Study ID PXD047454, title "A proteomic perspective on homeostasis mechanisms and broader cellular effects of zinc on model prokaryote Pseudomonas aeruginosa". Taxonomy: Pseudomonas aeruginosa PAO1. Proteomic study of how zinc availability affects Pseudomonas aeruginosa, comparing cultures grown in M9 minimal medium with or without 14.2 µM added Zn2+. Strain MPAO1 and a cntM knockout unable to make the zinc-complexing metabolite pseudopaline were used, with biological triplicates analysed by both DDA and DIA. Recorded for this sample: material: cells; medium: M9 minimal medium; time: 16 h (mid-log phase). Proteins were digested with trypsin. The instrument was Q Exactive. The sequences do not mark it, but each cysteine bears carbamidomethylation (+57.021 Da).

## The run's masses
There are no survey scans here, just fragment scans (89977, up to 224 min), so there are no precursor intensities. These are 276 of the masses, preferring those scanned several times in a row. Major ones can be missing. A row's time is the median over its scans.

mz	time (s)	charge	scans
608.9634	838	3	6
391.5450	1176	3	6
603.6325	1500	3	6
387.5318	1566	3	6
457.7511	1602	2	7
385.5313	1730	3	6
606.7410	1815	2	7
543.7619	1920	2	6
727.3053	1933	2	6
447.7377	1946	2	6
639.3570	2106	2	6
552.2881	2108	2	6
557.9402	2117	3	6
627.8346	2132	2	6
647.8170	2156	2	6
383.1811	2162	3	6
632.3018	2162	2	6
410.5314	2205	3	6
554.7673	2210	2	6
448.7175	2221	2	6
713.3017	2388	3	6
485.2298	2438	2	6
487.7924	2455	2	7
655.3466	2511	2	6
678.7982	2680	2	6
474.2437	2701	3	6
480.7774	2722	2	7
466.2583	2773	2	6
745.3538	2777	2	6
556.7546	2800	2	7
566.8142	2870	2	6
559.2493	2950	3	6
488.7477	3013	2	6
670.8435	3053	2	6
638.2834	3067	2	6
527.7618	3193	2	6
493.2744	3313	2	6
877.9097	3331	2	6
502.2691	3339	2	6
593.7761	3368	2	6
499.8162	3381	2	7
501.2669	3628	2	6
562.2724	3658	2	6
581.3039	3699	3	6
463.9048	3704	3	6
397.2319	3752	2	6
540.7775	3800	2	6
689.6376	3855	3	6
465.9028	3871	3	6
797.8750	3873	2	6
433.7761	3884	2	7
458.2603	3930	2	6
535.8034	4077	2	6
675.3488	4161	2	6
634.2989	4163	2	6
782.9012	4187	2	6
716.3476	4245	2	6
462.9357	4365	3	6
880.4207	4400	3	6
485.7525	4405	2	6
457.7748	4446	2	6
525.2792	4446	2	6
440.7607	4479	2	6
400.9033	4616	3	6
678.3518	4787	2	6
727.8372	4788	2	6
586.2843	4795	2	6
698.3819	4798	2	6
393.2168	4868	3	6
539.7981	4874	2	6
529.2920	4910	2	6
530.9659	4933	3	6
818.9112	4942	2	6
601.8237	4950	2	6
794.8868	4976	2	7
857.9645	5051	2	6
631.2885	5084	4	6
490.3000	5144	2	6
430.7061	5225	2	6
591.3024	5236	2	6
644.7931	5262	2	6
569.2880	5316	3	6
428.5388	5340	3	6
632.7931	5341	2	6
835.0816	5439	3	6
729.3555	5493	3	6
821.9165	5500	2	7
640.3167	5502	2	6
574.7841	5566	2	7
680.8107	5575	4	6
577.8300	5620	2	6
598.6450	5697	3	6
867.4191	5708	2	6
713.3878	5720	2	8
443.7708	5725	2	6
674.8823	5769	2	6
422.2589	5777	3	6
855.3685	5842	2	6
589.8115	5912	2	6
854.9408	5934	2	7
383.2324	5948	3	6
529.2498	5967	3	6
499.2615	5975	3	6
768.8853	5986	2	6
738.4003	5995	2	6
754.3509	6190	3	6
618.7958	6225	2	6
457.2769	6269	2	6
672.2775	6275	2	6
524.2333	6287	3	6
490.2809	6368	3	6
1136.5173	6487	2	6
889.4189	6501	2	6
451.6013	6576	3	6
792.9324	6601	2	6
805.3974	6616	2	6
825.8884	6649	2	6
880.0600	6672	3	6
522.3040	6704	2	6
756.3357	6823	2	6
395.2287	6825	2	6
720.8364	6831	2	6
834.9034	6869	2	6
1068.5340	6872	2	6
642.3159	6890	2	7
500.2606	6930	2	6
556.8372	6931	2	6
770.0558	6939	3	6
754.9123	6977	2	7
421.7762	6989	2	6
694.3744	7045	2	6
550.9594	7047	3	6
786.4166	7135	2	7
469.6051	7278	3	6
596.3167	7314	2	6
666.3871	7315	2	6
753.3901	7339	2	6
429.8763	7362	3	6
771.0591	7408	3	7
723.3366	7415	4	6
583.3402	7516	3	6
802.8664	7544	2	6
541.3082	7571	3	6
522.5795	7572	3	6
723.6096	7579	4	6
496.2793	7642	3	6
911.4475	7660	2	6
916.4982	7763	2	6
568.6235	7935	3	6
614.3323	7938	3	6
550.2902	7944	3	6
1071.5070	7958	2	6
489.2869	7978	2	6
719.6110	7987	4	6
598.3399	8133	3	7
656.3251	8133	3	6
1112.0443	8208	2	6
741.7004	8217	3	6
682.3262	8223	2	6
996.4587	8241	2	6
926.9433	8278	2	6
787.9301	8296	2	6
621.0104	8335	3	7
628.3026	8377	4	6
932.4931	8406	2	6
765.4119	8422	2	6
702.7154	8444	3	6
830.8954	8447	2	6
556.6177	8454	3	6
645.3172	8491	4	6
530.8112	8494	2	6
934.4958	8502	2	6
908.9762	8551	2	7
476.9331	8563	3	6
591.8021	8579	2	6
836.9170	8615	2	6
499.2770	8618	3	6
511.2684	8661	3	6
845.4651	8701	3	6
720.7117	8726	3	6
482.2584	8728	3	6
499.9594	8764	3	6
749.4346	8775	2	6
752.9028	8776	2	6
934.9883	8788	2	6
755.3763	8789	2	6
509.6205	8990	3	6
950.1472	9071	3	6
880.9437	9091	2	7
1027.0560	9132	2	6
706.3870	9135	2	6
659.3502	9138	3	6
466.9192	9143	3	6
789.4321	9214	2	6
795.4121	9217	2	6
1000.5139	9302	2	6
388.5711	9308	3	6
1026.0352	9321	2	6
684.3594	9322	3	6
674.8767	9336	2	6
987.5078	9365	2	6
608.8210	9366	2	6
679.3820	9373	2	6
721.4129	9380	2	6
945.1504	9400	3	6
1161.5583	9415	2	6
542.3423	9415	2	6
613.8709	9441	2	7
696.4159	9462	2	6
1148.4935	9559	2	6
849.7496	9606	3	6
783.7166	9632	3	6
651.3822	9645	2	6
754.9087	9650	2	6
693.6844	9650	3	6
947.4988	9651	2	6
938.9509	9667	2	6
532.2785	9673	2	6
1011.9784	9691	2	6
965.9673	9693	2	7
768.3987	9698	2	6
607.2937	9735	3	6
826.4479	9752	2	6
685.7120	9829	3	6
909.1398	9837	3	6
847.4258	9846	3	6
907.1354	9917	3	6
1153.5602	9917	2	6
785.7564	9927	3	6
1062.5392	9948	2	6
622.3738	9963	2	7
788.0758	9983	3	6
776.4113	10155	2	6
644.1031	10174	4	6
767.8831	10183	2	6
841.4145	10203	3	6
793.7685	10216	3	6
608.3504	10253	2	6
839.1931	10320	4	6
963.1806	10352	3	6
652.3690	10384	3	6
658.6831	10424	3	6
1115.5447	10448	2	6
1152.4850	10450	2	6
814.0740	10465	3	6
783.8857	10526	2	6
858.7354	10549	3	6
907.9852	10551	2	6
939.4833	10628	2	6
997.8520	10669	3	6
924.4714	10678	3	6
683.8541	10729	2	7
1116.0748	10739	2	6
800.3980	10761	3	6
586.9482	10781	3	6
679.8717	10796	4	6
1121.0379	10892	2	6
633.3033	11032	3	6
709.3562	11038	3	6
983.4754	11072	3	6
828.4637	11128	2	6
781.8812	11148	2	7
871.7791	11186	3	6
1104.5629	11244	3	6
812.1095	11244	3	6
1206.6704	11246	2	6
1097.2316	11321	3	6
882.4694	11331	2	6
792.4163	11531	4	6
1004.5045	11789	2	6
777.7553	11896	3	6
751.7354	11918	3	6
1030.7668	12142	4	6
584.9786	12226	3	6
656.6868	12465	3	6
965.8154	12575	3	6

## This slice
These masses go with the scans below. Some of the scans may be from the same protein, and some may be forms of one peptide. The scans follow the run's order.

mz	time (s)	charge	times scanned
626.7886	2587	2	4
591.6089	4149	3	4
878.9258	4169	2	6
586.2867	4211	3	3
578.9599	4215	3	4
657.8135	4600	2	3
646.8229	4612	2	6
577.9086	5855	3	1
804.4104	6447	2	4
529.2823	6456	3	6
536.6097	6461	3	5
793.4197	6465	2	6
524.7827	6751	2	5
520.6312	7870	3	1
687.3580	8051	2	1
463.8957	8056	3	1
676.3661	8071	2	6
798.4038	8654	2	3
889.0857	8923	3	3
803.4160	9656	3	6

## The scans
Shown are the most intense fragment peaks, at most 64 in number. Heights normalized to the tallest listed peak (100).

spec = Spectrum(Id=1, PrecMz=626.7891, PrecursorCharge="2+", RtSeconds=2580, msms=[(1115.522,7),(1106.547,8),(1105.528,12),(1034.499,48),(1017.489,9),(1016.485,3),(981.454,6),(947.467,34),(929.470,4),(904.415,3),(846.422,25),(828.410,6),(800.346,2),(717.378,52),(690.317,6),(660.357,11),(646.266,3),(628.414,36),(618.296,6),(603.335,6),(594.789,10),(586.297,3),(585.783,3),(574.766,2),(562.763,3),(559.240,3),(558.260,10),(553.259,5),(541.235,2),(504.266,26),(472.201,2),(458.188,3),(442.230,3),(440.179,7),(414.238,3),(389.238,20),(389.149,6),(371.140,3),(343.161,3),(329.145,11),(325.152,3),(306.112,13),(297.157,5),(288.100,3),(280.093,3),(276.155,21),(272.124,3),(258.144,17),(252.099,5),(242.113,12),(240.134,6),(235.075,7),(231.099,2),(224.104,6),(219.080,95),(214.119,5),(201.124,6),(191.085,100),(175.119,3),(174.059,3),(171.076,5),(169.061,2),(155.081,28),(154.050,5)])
Proposed sequence: M[Oxidation]ASTEGGVDIEK [0.99]
Peak assignments:
155.081,b2-CH4SO
191.085,a2
214.119,int(GGV)
219.080,b2
231.099,int(TE)
242.113,b3-CH4SO
258.144,y2-H2O
272.124,int(GVD)
276.155,y2
288.100,b3-H2O
306.112,b3
329.145,int(GGVD)
343.161,b4-CH4SO
389.149,b4-H2O
389.238,y3
472.201,b5-CH4SO
504.266,y4
594.789,prec-CH4SO^2
603.335,y5
660.357,y6
717.378,y7
800.346,b9-CH4SO
828.410,y8-H2O
846.422,y8
947.467,y9
1016.485,y10-H2O
1034.499,y10
1105.528,y11

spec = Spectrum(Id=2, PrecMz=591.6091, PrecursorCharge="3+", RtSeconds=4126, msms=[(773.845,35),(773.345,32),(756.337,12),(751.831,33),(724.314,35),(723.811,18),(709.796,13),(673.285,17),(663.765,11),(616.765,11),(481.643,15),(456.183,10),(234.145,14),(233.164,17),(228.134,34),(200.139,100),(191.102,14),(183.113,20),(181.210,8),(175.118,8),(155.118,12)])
Proposed sequence: NLVTYQTDANGQPVSK + a calcium ion in place of two protons (+37.947 Da) (site open) [0.40]
Peak assignments:
200.139,a2
228.134,b2
234.145,y2
673.285,y12^2
723.811,y13^2
773.345,y14^2
773.845,y14^2 isotope

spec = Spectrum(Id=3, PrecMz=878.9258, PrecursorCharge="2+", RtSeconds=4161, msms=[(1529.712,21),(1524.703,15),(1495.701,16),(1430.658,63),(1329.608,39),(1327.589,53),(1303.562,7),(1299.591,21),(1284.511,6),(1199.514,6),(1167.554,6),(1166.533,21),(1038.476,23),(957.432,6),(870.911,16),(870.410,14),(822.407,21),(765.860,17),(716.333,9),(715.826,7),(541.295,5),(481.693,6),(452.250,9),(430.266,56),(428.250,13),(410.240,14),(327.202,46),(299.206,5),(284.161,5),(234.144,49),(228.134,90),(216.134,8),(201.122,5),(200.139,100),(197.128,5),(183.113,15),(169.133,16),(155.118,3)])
Proposed sequence: NLVTYQTDANGQPVSK + a sodium ion in place of a proton (+21.982 Da) (site open) [0.90]
Peak assignments:
169.133,int(PV-CO)
183.113,int(VT-H2O)
197.128,int(PV)
200.139,a2
201.122,int(VT)
216.134,y2-H2O
228.134,b2
234.144,y2
284.161,int(PVS)
299.206,a3
327.202,b3
410.240,b4-H2O
428.250,b4
430.266,y4
541.295,y5-NH3
715.826,y13^2
716.333,y13^2 isotope
870.410,prec-NH3^2
870.911,prec-NH3^2 isotope
957.432,b8
1038.476,y10
1166.533,y11
1199.514,b11
1299.591,a12
1327.589,b12
1329.608,y12
1430.658,y13
1529.712,y14

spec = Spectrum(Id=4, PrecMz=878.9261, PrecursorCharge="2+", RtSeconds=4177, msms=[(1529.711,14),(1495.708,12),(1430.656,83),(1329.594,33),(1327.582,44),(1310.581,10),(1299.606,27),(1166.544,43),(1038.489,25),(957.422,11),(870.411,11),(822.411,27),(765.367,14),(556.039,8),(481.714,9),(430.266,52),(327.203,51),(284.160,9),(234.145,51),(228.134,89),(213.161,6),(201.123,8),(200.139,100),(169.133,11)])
Same precursor as scan 3 and at about the same time. The peaks in common include that scan's b12, y2, y4, y10, y11, y12, y13 and y14.
Proposed sequence: NLVTYQTDANGQPVSK, carrying a sodium ion in place of a proton (+21.982 Da) at an undetermined site [0.90]
Peak assignments:
200.139,a2
201.123,int(VT)
213.161,int(LV)
228.134,b2
234.145,y2
284.160,int(PVS)
327.203,b3
430.266,y4
765.367,y14^2
870.411,prec-NH3^2
957.422,b8
1038.489,y10
1166.544,y11
1310.581,b12-NH3
1327.582,b12
1329.594,y12
1430.656,y13
1529.711,y14

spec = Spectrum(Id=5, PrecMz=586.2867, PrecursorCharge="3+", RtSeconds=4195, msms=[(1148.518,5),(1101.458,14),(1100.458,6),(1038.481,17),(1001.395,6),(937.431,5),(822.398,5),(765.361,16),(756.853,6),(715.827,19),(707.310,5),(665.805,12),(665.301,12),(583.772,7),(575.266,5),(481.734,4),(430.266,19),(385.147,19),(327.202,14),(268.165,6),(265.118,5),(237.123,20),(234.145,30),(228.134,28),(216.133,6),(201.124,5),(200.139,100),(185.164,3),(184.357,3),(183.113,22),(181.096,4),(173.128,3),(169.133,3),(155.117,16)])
Same neutral mass as scan 4, in a different charge state and at about the same time. Recurring here: scan 4's b2, b3, y2, y4, y10 and y14^2.
Proposed sequence: NLVTYQTDANGQPVSK and a sodium ion in place of a proton (+21.982 Da), position not fixed by the fragments [0.90]
Peak assignments:
173.128,int(VT-CO)
183.113,int(VT-H2O)
200.139,a2
201.124,int(VT)
216.133,y2-H2O
228.134,b2
234.145,y2
237.123,int(TY-CO)
265.118,int(TY)
327.202,b3
430.266,y4
583.772,y11^2
665.301,y12^2
665.805,y12^2 isotope
707.310,y13-NH3^2
715.827,y13^2
756.853,y14-NH3^2
765.361,y14^2
937.431,y9
1038.481,y10
1148.518,y11-H2O

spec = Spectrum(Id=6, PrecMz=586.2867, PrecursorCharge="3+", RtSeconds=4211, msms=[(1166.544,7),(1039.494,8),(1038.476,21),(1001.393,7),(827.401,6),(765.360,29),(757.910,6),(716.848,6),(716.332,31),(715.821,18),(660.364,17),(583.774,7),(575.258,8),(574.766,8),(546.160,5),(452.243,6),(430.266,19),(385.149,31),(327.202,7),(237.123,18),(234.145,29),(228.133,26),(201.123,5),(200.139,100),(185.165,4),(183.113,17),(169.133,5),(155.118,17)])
Proposed sequence: NLVTYQTDANGQPVSK + a sodium ion in place of a proton (+21.982 Da) (site open) [0.40]
Peak assignments:
183.113,int(VT-H2O)
200.139,a2
201.123,int(VT)
228.133,b2
234.145,y2
327.202,b3
430.266,y4
574.766,y11-H2O^2
575.258,y11-NH3^2
583.774,y11^2
715.821,y13^2
765.360,y14^2
1038.476,y10
1166.544,y11

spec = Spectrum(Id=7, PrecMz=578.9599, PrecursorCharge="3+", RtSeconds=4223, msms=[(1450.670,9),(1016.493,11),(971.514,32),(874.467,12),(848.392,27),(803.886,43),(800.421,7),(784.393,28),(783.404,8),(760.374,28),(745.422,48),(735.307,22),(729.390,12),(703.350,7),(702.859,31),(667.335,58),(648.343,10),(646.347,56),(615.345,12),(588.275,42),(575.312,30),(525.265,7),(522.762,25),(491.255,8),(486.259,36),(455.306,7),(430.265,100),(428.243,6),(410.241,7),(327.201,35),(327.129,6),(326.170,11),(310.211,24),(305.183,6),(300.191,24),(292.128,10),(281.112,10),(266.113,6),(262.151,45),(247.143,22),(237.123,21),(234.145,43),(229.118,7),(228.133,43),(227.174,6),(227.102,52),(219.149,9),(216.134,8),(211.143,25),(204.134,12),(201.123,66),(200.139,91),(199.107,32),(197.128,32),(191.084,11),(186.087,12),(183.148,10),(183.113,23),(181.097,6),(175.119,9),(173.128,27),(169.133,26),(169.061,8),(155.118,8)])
Relative to scan 3, this peptide measures about 21.98 Da lighter. Recurring here: scan 3's b2, b3, b4, y2 and y4. Shifted by that mass: that scan's y10 to 1016.493.
Proposed sequence: NLVTYQTDANGQPVSK [0.99]
Peak assignments:
200.139,a2
216.134,y2-H2O
228.133,b2
234.145,y2
327.201,b3
410.241,b4-H2O
428.243,b4
430.265,y4
615.345,y6
729.390,y7
783.404,y8-NH3
800.421,y8
1016.493,y10

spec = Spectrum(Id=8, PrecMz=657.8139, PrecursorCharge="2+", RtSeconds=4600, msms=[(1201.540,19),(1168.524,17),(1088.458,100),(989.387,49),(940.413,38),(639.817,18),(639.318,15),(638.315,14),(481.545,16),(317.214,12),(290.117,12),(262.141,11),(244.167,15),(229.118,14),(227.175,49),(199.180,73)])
Proposed sequence: ILVESCTDIDK plus a sodium ion in place of a proton (+21.982 Da), site not determined [0.90]
Peak assignments:
199.180,a2
227.175,b2
229.118,int(DI)
262.141,y2
940.413,b8
989.387,y8
1088.458,y9
1168.524,b10
1201.540,y10

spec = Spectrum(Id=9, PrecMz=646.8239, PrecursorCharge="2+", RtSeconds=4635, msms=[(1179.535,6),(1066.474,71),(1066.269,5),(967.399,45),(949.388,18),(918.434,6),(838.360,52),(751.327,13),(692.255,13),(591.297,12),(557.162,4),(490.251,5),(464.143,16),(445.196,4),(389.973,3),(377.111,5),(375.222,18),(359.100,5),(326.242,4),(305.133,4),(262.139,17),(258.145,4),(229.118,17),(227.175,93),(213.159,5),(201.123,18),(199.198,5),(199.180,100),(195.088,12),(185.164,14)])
Relative to scan 8, this peptide measures about 21.98 Da lighter. Recurring here: that scan's b2 and y2. Moved by the same mass: that scan's b8 to 918.434, y8 to 967.399, y9 to 1066.474.
Proposed sequence: ILVESCTDIDK [0.99]
Peak assignments:
185.164,int(LV-CO)
199.180,a2
201.123,int(VE-CO)
213.159,int(LV)
227.175,b2
229.118,int(VE)
262.139,y2
326.242,b3
359.100,int(ESC-H2O)
375.222,y3
377.111,int(ESC)
464.143,int(SCTD)
490.251,y4
591.297,y5
751.327,y6
838.360,y7
918.434,b8
949.388,y8-H2O
967.399,y8
1066.474,y9

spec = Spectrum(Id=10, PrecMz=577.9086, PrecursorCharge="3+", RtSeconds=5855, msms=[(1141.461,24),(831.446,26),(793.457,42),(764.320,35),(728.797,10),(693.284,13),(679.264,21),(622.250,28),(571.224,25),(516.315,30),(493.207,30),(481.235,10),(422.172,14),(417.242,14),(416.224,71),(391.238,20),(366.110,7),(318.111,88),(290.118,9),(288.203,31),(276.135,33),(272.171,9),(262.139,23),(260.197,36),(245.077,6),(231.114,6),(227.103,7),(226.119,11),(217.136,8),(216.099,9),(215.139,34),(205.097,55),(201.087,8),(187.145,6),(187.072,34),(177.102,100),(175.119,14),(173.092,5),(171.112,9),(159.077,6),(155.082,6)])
Proposed sequence: GFAVDTPEEAAEACDK, carrying a sodium ion in place of a proton (+21.982 Da) at an undetermined site [0.90]
Peak assignments:
171.112,int(AV)
173.092,int(EA-CO)
177.102,a2
201.087,int(EA)
205.097,b2
262.139,y2
276.135,b3
422.172,y3
493.207,y4
571.224,y10^2
622.250,y5
679.264,y12^2
693.284,y6
728.797,y13^2
764.320,y7
1141.461,y10

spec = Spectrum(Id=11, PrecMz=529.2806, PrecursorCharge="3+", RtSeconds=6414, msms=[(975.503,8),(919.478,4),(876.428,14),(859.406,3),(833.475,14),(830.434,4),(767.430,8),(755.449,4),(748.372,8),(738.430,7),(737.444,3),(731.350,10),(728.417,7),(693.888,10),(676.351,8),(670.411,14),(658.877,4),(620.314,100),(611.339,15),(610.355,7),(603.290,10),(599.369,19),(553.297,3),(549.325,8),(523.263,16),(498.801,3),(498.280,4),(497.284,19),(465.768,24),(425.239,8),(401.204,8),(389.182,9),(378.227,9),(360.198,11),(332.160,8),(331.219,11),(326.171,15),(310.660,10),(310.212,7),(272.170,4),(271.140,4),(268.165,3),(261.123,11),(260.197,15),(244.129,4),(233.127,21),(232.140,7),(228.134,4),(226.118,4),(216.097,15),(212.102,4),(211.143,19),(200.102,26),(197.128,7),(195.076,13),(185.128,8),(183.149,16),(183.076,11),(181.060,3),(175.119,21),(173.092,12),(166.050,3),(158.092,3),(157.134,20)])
Proposed sequence: ATIDPLVGAQPYQGR [0.99]
Peak assignments:
158.092,y1-NH3
173.092,b2
175.119,y1
228.134,int(VGA)
232.140,y2
268.165,b3-H2O
310.212,int(PLV)
310.660,y5^2
326.171,int(IDP)
360.198,y3
389.182,int(QPY)
401.204,b4
425.239,int(DPLV)
523.263,y4
603.290,y5-NH3
611.339,b6
620.314,y5
731.350,y6-NH3
748.372,y6
767.430,b8
859.406,y8-NH3
876.428,y8
975.503,y9

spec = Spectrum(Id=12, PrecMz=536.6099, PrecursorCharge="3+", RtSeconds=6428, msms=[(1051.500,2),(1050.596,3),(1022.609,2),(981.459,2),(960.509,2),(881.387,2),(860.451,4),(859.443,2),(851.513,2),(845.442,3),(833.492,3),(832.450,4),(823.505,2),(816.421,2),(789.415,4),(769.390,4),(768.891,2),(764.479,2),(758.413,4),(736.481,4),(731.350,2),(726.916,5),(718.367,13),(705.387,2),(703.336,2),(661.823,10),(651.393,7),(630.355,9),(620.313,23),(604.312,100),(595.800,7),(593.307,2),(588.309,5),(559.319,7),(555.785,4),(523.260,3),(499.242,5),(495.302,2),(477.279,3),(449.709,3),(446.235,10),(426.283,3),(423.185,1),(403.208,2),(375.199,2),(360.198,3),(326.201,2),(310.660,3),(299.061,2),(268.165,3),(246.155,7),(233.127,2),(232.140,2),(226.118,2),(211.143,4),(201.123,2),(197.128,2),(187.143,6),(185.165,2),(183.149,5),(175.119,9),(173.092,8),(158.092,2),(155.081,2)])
Proposed sequence: none found

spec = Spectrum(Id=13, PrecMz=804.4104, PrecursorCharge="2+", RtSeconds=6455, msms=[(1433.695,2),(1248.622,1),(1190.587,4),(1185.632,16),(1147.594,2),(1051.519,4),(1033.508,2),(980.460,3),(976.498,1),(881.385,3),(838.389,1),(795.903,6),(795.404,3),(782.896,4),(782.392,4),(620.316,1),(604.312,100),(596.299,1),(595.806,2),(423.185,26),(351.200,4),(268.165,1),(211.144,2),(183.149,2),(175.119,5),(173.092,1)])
Proposed sequence: ATIDPLVGAQPYQGR plus a sodium ion in place of a proton (+21.982 Da), site not determined [0.40]
Peak assignments:
173.092,b2
175.119,y1
268.165,b3-H2O
423.185,b4
620.316,y5
795.404,prec-H2O^2
795.903,prec-NH3^2
1185.632,y11
1248.622,b12
1433.695,b14

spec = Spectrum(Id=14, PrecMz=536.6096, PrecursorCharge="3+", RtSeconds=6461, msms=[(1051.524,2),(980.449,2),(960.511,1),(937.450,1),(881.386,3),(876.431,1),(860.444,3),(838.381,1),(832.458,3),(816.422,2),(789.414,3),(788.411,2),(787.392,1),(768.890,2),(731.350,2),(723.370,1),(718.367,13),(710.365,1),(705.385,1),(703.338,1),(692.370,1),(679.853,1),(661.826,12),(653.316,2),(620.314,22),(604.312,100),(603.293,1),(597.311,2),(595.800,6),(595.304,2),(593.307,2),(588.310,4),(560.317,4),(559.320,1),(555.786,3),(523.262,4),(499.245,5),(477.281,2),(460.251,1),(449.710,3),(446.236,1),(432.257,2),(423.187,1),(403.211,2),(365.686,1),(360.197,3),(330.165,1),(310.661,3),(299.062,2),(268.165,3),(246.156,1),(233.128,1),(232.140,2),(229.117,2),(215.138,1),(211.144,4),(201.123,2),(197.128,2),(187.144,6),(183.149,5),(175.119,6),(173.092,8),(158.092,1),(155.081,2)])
Proposed sequence: unknown

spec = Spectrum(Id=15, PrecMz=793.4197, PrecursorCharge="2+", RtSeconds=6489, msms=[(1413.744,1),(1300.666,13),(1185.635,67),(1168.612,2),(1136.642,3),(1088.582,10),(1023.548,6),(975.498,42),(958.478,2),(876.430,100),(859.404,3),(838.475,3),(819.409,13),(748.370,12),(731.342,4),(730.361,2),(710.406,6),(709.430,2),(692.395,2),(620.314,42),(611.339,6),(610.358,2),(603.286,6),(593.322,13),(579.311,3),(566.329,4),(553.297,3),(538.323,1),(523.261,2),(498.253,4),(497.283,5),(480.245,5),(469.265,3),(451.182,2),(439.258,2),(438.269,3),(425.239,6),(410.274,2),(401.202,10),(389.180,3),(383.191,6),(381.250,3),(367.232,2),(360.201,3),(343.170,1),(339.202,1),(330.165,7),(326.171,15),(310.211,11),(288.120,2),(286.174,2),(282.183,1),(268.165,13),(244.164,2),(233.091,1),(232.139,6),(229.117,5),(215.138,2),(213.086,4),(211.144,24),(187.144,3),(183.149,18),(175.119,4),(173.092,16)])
The same neutral mass as scan 11, in a different charge state. Recurring here: that scan's y1, y2, y3, y4, y5, y6, y8 and y9.
Proposed sequence: ATIDPLVGAQPYQGR [0.99]
Peak assignments:
173.092,b2
175.119,y1
183.149,int(PL-CO)
187.144,int(TI-CO)
211.144,int(PL)
213.086,int(DP)
215.138,int(TI)
229.117,int(ID)
232.139,y2
268.165,b3-H2O
286.174,b3
310.211,int(PLV)
326.171,int(IDP)
330.165,int(TID)
343.170,y3-NH3
360.201,y3
367.232,int(PLVG)
383.191,b4-H2O
389.180,int(QPY)
401.202,b4
425.239,int(DPLV)
438.269,int(PLVGA)
480.245,b5-H2O
498.253,b5
523.261,y4
566.329,int(PLVGAQ)
593.322,y11^2
603.286,y5-NH3
611.339,b6
620.314,y5
692.395,b7-H2O
710.406,b7
731.342,y6-NH3
748.370,y6
819.409,y7
859.404,y8-NH3
876.430,y8
958.478,y9-NH3
975.498,y9
1088.582,y10
1168.612,y11-NH3
1185.635,y11
1300.666,y12
1413.744,y13

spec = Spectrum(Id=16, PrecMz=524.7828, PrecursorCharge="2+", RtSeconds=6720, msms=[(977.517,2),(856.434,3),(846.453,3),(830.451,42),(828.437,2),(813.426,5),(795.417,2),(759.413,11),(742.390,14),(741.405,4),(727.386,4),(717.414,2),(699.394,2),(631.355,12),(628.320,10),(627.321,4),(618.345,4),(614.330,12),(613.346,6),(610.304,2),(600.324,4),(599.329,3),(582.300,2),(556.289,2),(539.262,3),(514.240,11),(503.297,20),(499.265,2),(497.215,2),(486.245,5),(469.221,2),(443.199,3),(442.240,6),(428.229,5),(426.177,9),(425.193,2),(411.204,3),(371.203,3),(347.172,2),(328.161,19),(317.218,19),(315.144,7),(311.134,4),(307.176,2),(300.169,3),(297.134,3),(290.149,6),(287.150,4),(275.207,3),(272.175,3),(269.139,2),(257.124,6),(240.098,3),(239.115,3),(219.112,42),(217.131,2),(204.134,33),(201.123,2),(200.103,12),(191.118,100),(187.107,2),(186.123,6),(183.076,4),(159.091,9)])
Proposed sequence: AFAQQWLGK [0.99]
Peak assignments:
159.091,imm. W
186.123,y2-H2O
187.107,y2-NH3
191.118,a2
200.103,int(AQ)
204.134,y2
219.112,b2
257.124,int(QQ)
272.175,int(WL-CO)
287.150,int(QW-CO)
290.149,b3
300.169,int(WL)
315.144,int(QW)
317.218,y3
328.161,int(AQQ)
347.172,int(FAQ)
428.229,int(QWL)
503.297,y4
514.240,int(AQQW)
556.289,int(QQWL)
614.330,y5-NH3
631.355,y5
742.390,y6-NH3
759.413,y6
813.426,y7-NH3
830.451,y7
977.517,y8
Probably co-isolated: GRVEWVEVDLDKK (3+), giving y2 275.207, b4 442.240, y5 618.345, b5 628.320, y6 717.414, b6 727.386, y7 846.453, b7 856.434

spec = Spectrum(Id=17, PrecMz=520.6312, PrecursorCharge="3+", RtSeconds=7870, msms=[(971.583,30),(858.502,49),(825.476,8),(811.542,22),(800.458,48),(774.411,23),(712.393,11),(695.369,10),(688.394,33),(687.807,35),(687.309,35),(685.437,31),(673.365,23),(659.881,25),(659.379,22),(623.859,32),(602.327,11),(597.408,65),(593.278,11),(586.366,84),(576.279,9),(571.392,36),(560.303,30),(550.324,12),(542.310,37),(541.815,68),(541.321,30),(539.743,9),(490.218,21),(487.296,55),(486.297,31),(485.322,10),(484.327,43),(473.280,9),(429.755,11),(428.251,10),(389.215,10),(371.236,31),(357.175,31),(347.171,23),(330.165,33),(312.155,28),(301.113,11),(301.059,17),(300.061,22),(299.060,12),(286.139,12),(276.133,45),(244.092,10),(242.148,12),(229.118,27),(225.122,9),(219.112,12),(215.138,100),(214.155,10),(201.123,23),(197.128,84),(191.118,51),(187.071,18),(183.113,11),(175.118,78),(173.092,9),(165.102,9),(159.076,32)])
Proposed sequence: ELAFQLGLKGDQIK [0.99]
Peak assignments:
215.138,a2
225.122,b2-H2O
301.113,int(GDQ)
347.171,int(AFQ)
357.175,int(DQI)
389.215,int(FQL)
429.755,y8^2
486.297,y9^2
541.321,y10-H2O^2
541.815,y10-NH3^2
550.324,y10^2
560.303,y5
623.859,y11^2
659.379,y12^2
659.881,y12^2 isotope
688.394,y6
858.502,y8
971.583,y9

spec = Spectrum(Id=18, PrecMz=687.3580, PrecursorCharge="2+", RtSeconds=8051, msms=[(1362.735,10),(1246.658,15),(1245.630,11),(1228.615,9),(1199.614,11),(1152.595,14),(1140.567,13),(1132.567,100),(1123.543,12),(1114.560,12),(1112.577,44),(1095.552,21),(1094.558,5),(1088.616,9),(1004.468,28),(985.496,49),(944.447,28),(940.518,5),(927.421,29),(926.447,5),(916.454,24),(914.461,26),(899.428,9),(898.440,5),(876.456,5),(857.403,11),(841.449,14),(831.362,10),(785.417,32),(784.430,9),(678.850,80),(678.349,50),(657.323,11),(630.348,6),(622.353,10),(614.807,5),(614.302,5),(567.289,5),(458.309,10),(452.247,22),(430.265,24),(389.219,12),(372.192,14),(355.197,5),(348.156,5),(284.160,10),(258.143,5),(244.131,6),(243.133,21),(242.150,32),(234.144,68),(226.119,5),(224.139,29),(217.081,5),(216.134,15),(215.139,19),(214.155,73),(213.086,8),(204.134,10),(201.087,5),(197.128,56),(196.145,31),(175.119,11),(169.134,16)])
Proposed sequence: unknown

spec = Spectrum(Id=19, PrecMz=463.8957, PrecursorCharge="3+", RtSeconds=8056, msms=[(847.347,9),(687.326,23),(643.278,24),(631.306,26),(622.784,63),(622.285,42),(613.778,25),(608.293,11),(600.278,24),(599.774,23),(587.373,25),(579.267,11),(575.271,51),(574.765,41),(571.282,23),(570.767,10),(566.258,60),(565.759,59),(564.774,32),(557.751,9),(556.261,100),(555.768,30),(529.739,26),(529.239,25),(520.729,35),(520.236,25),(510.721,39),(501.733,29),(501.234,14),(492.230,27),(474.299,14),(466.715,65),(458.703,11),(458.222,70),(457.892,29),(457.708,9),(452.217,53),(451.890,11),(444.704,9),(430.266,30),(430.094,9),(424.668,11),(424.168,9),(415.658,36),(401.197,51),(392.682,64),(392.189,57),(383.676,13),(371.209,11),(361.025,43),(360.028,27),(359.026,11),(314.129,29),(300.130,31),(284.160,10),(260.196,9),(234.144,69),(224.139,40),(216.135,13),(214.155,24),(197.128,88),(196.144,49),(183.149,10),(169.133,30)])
Proposed sequence: QLFAEYGLPVSK plus a calcium ion in place of two protons (+37.947 Da), site not determined [0.40]
Peak assignments:
214.155,a2
216.135,y2-H2O
224.139,b2-H2O
234.144,y2
284.160,int(PVS)
371.209,b3-H2O
430.266,y4
457.892,prec-H2O^3
458.222,prec-NH3^3
492.230,y9-H2O^2
501.234,y9^2
565.759,y10-H2O^2
566.258,y10-NH3^2
574.765,y10^2
575.271,y10^2 isotope
631.306,y11^2

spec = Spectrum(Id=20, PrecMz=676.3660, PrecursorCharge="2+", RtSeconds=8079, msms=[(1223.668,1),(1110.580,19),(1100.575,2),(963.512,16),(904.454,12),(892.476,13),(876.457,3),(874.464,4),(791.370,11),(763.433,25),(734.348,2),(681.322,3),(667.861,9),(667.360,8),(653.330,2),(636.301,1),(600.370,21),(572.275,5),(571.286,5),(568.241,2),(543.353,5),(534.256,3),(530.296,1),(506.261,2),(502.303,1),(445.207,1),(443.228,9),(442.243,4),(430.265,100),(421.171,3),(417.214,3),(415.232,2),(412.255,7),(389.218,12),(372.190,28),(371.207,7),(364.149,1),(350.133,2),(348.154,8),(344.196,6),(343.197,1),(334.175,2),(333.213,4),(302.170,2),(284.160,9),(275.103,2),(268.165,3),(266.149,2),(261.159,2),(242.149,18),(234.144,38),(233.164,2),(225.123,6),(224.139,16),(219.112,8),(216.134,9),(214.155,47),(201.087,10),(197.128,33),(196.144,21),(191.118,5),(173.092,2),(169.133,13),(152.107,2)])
Proposed sequence: QLFAEYGLPVSK [0.99]
Peak assignments:
169.133,int(PV-CO)
173.092,int(AE-CO)
191.118,int(FA-CO)
197.128,int(PV)
201.087,int(AE)
214.155,a2
216.134,y2-H2O
219.112,int(FA)
224.139,b2-H2O
225.123,b2-NH3
233.164,int(LF-CO)
234.144,y2
242.149,b2
261.159,int(LF)
266.149,int(PVS-H2O)
268.165,int(GLP)
284.160,int(PVS)
333.213,y3
334.175,int(YGL)
348.154,int(FAE)
350.133,int(EYG)
364.149,int(AEY)
371.207,b3-H2O
372.190,b3-NH3
389.218,b3
412.255,y4-H2O
421.171,int(AEYG)
430.265,y4
442.243,b4-H2O
443.228,b4-NH3
543.353,y5
571.286,b5-H2O
572.275,b5-NH3
600.370,y6
667.360,prec-H2O^2
667.861,prec-H2O^2 isotope
734.348,b6-H2O
763.433,y7
791.370,b7-H2O
874.464,y8-H2O
892.476,y8
904.454,b8-H2O
963.512,y9
1100.575,b10-H2O
1110.580,y10
1223.668,y11

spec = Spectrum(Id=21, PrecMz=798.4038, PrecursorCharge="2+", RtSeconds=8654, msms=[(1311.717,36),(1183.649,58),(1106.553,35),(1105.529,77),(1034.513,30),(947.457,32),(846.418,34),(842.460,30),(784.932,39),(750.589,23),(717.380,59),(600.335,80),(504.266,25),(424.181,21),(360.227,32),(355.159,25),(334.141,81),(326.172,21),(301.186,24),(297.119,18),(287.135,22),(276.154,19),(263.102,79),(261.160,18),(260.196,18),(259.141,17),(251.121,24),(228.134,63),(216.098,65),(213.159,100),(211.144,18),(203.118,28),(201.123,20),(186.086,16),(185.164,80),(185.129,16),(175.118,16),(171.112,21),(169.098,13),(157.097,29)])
Against scan 1, the neutral mass is about 343.23 Da heavier. The peaks in common include scan 1's y2, y4, y7, y8, y9, y10 and y11.
Proposed sequence: IVFMASTEGGVDIEK [0.99]
Peak assignments:
185.164,a2
213.159,b2
276.154,y2
360.227,b3
504.266,y4
717.380,y7
846.418,y8
947.457,y9
1034.513,y10
1105.529,y11

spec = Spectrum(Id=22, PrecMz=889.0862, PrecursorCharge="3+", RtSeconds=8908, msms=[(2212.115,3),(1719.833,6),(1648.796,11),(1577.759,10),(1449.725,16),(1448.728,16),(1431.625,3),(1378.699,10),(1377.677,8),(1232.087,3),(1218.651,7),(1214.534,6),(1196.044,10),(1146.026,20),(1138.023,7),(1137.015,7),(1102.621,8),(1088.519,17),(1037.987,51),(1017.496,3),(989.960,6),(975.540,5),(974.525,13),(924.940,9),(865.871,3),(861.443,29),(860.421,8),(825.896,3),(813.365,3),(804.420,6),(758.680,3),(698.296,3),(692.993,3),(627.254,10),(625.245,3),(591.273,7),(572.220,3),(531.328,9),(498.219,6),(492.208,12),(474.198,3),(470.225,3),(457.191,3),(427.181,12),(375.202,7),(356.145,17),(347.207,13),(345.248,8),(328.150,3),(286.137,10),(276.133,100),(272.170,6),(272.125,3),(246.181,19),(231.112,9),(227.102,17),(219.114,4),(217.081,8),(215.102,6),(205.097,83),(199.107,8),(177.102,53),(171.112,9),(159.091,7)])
Relative to scan 10, this peptide measures about 933.53 Da heavier. Recurring here: that scan's b2 and b3. Moved by the same mass, divided by the ion's charge: scan 10's y10^2 to 1037.987 (y19^2 here), y12^2 to 1146.026 (y21^2 here).
Proposed sequence: GFAVDTPEEAAEACDKIGGSEWVVK [0.99]
Peak assignments:
159.091,imm. W
171.112,int(AV)
177.102,a2
199.107,int(TP)
205.097,b2
215.102,int(VD)
217.081,int(DT)
219.114,int(FA)
227.102,int(PE)
246.181,y2
272.125,int(EAA)
276.133,b3
286.137,int(AVD)
328.150,int(TPE)
345.248,y3
347.207,a4
356.145,int(PEE)
375.202,b4
427.181,int(PEEA)
457.191,int(TPEE)
498.219,int(PEEAA)
531.328,y4
591.273,b6
804.420,y7
860.421,y16^2
861.443,y8
924.940,y17^2
974.525,y9
1037.987,y19^2
1088.519,y20^2
1102.621,y10
1137.015,y21-H2O^2
1146.026,y21^2
1377.677,y12
1448.728,y13
1449.725,y13 isotope
1577.759,y14
1648.796,y15
1719.833,y16

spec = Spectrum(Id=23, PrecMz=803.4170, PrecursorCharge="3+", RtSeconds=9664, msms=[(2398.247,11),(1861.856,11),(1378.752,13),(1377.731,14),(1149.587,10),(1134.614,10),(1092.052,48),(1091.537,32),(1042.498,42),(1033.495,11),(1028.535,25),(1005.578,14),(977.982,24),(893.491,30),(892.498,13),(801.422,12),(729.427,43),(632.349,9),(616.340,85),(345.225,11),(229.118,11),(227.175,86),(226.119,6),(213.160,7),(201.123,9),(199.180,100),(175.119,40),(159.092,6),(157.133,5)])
Proposed sequence: ILVESCTDIDKELYLGAVVDR [0.90]
Peak assignments:
175.119,y1
199.180,a2
201.123,int(VE-CO)
213.160,int(LV)
227.175,b2
229.118,int(VE)
616.340,y6
729.427,y7
1005.578,y9
1033.495,y18-NH3^2
1091.537,y19^2
1134.614,y10
1377.731,y12

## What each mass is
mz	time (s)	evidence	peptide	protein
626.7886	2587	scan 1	M[Oxidation]ASTEGGVDIEK	sucC
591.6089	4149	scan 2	NLVTYQTDANGQPVSK + a calcium ion in place of two protons (+37.947 Da) (site open) (only a guess)	sucC, if the peptide is right
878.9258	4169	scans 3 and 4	NLVTYQTDANGQPVSK with a sodium ion in place of a proton (+21.982 Da) (unlocalised)	sucC
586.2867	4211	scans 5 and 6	NLVTYQTDANGQPVSK + a sodium ion in place of a proton (+21.982 Da) (site open)	sucC
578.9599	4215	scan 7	NLVTYQTDANGQPVSK	sucC
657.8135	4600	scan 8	ILVESCTDIDK + a sodium ion in place of a proton (+21.982 Da) (site open)	sucC
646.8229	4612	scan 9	ILVESCTDIDK	sucC
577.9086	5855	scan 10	GFAVDTPEEAAEACDK and a sodium ion in place of a proton (+21.982 Da), position not fixed by the fragments	sucC
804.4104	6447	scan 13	ATIDPLVGAQPYQGR and a sodium ion in place of a proton (+21.982 Da), position not fixed by the fragments (only a guess)	sucC, if the peptide is right
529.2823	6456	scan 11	ATIDPLVGAQPYQGR	sucC
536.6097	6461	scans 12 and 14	unlabelled	-
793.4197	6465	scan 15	ATIDPLVGAQPYQGR	sucC
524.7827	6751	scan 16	AFAQQWLGK	sucC
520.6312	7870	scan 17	ELAFQLGLKGDQIK	sucC
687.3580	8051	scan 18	unlabelled	-
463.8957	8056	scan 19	QLFAEYGLPVSK + a calcium ion in place of two protons (+37.947 Da) (site open) (only a guess)	sucC, if the peptide is right
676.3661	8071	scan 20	QLFAEYGLPVSK	sucC
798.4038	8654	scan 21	IVFMASTEGGVDIEK	sucC
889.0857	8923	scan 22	GFAVDTPEEAAEACDKIGGSEWVVK	sucC
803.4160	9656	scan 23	ILVESCTDIDKELYLGAVVDR	sucC

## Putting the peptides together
- Scans 1, 3, 4, 5, 7, 8, 9, 10, 11, 15, 16, 17, 20, 21, 22 and 23: 11 peptides of Succinate--CoA ligase [ADP-forming] subunit beta (sucC, P53593). These scans cover residues 10-46, 71-116, 121-135 and 147-175 of its 388 residues. Scans 2, 6, 13 and 19 may belong here too.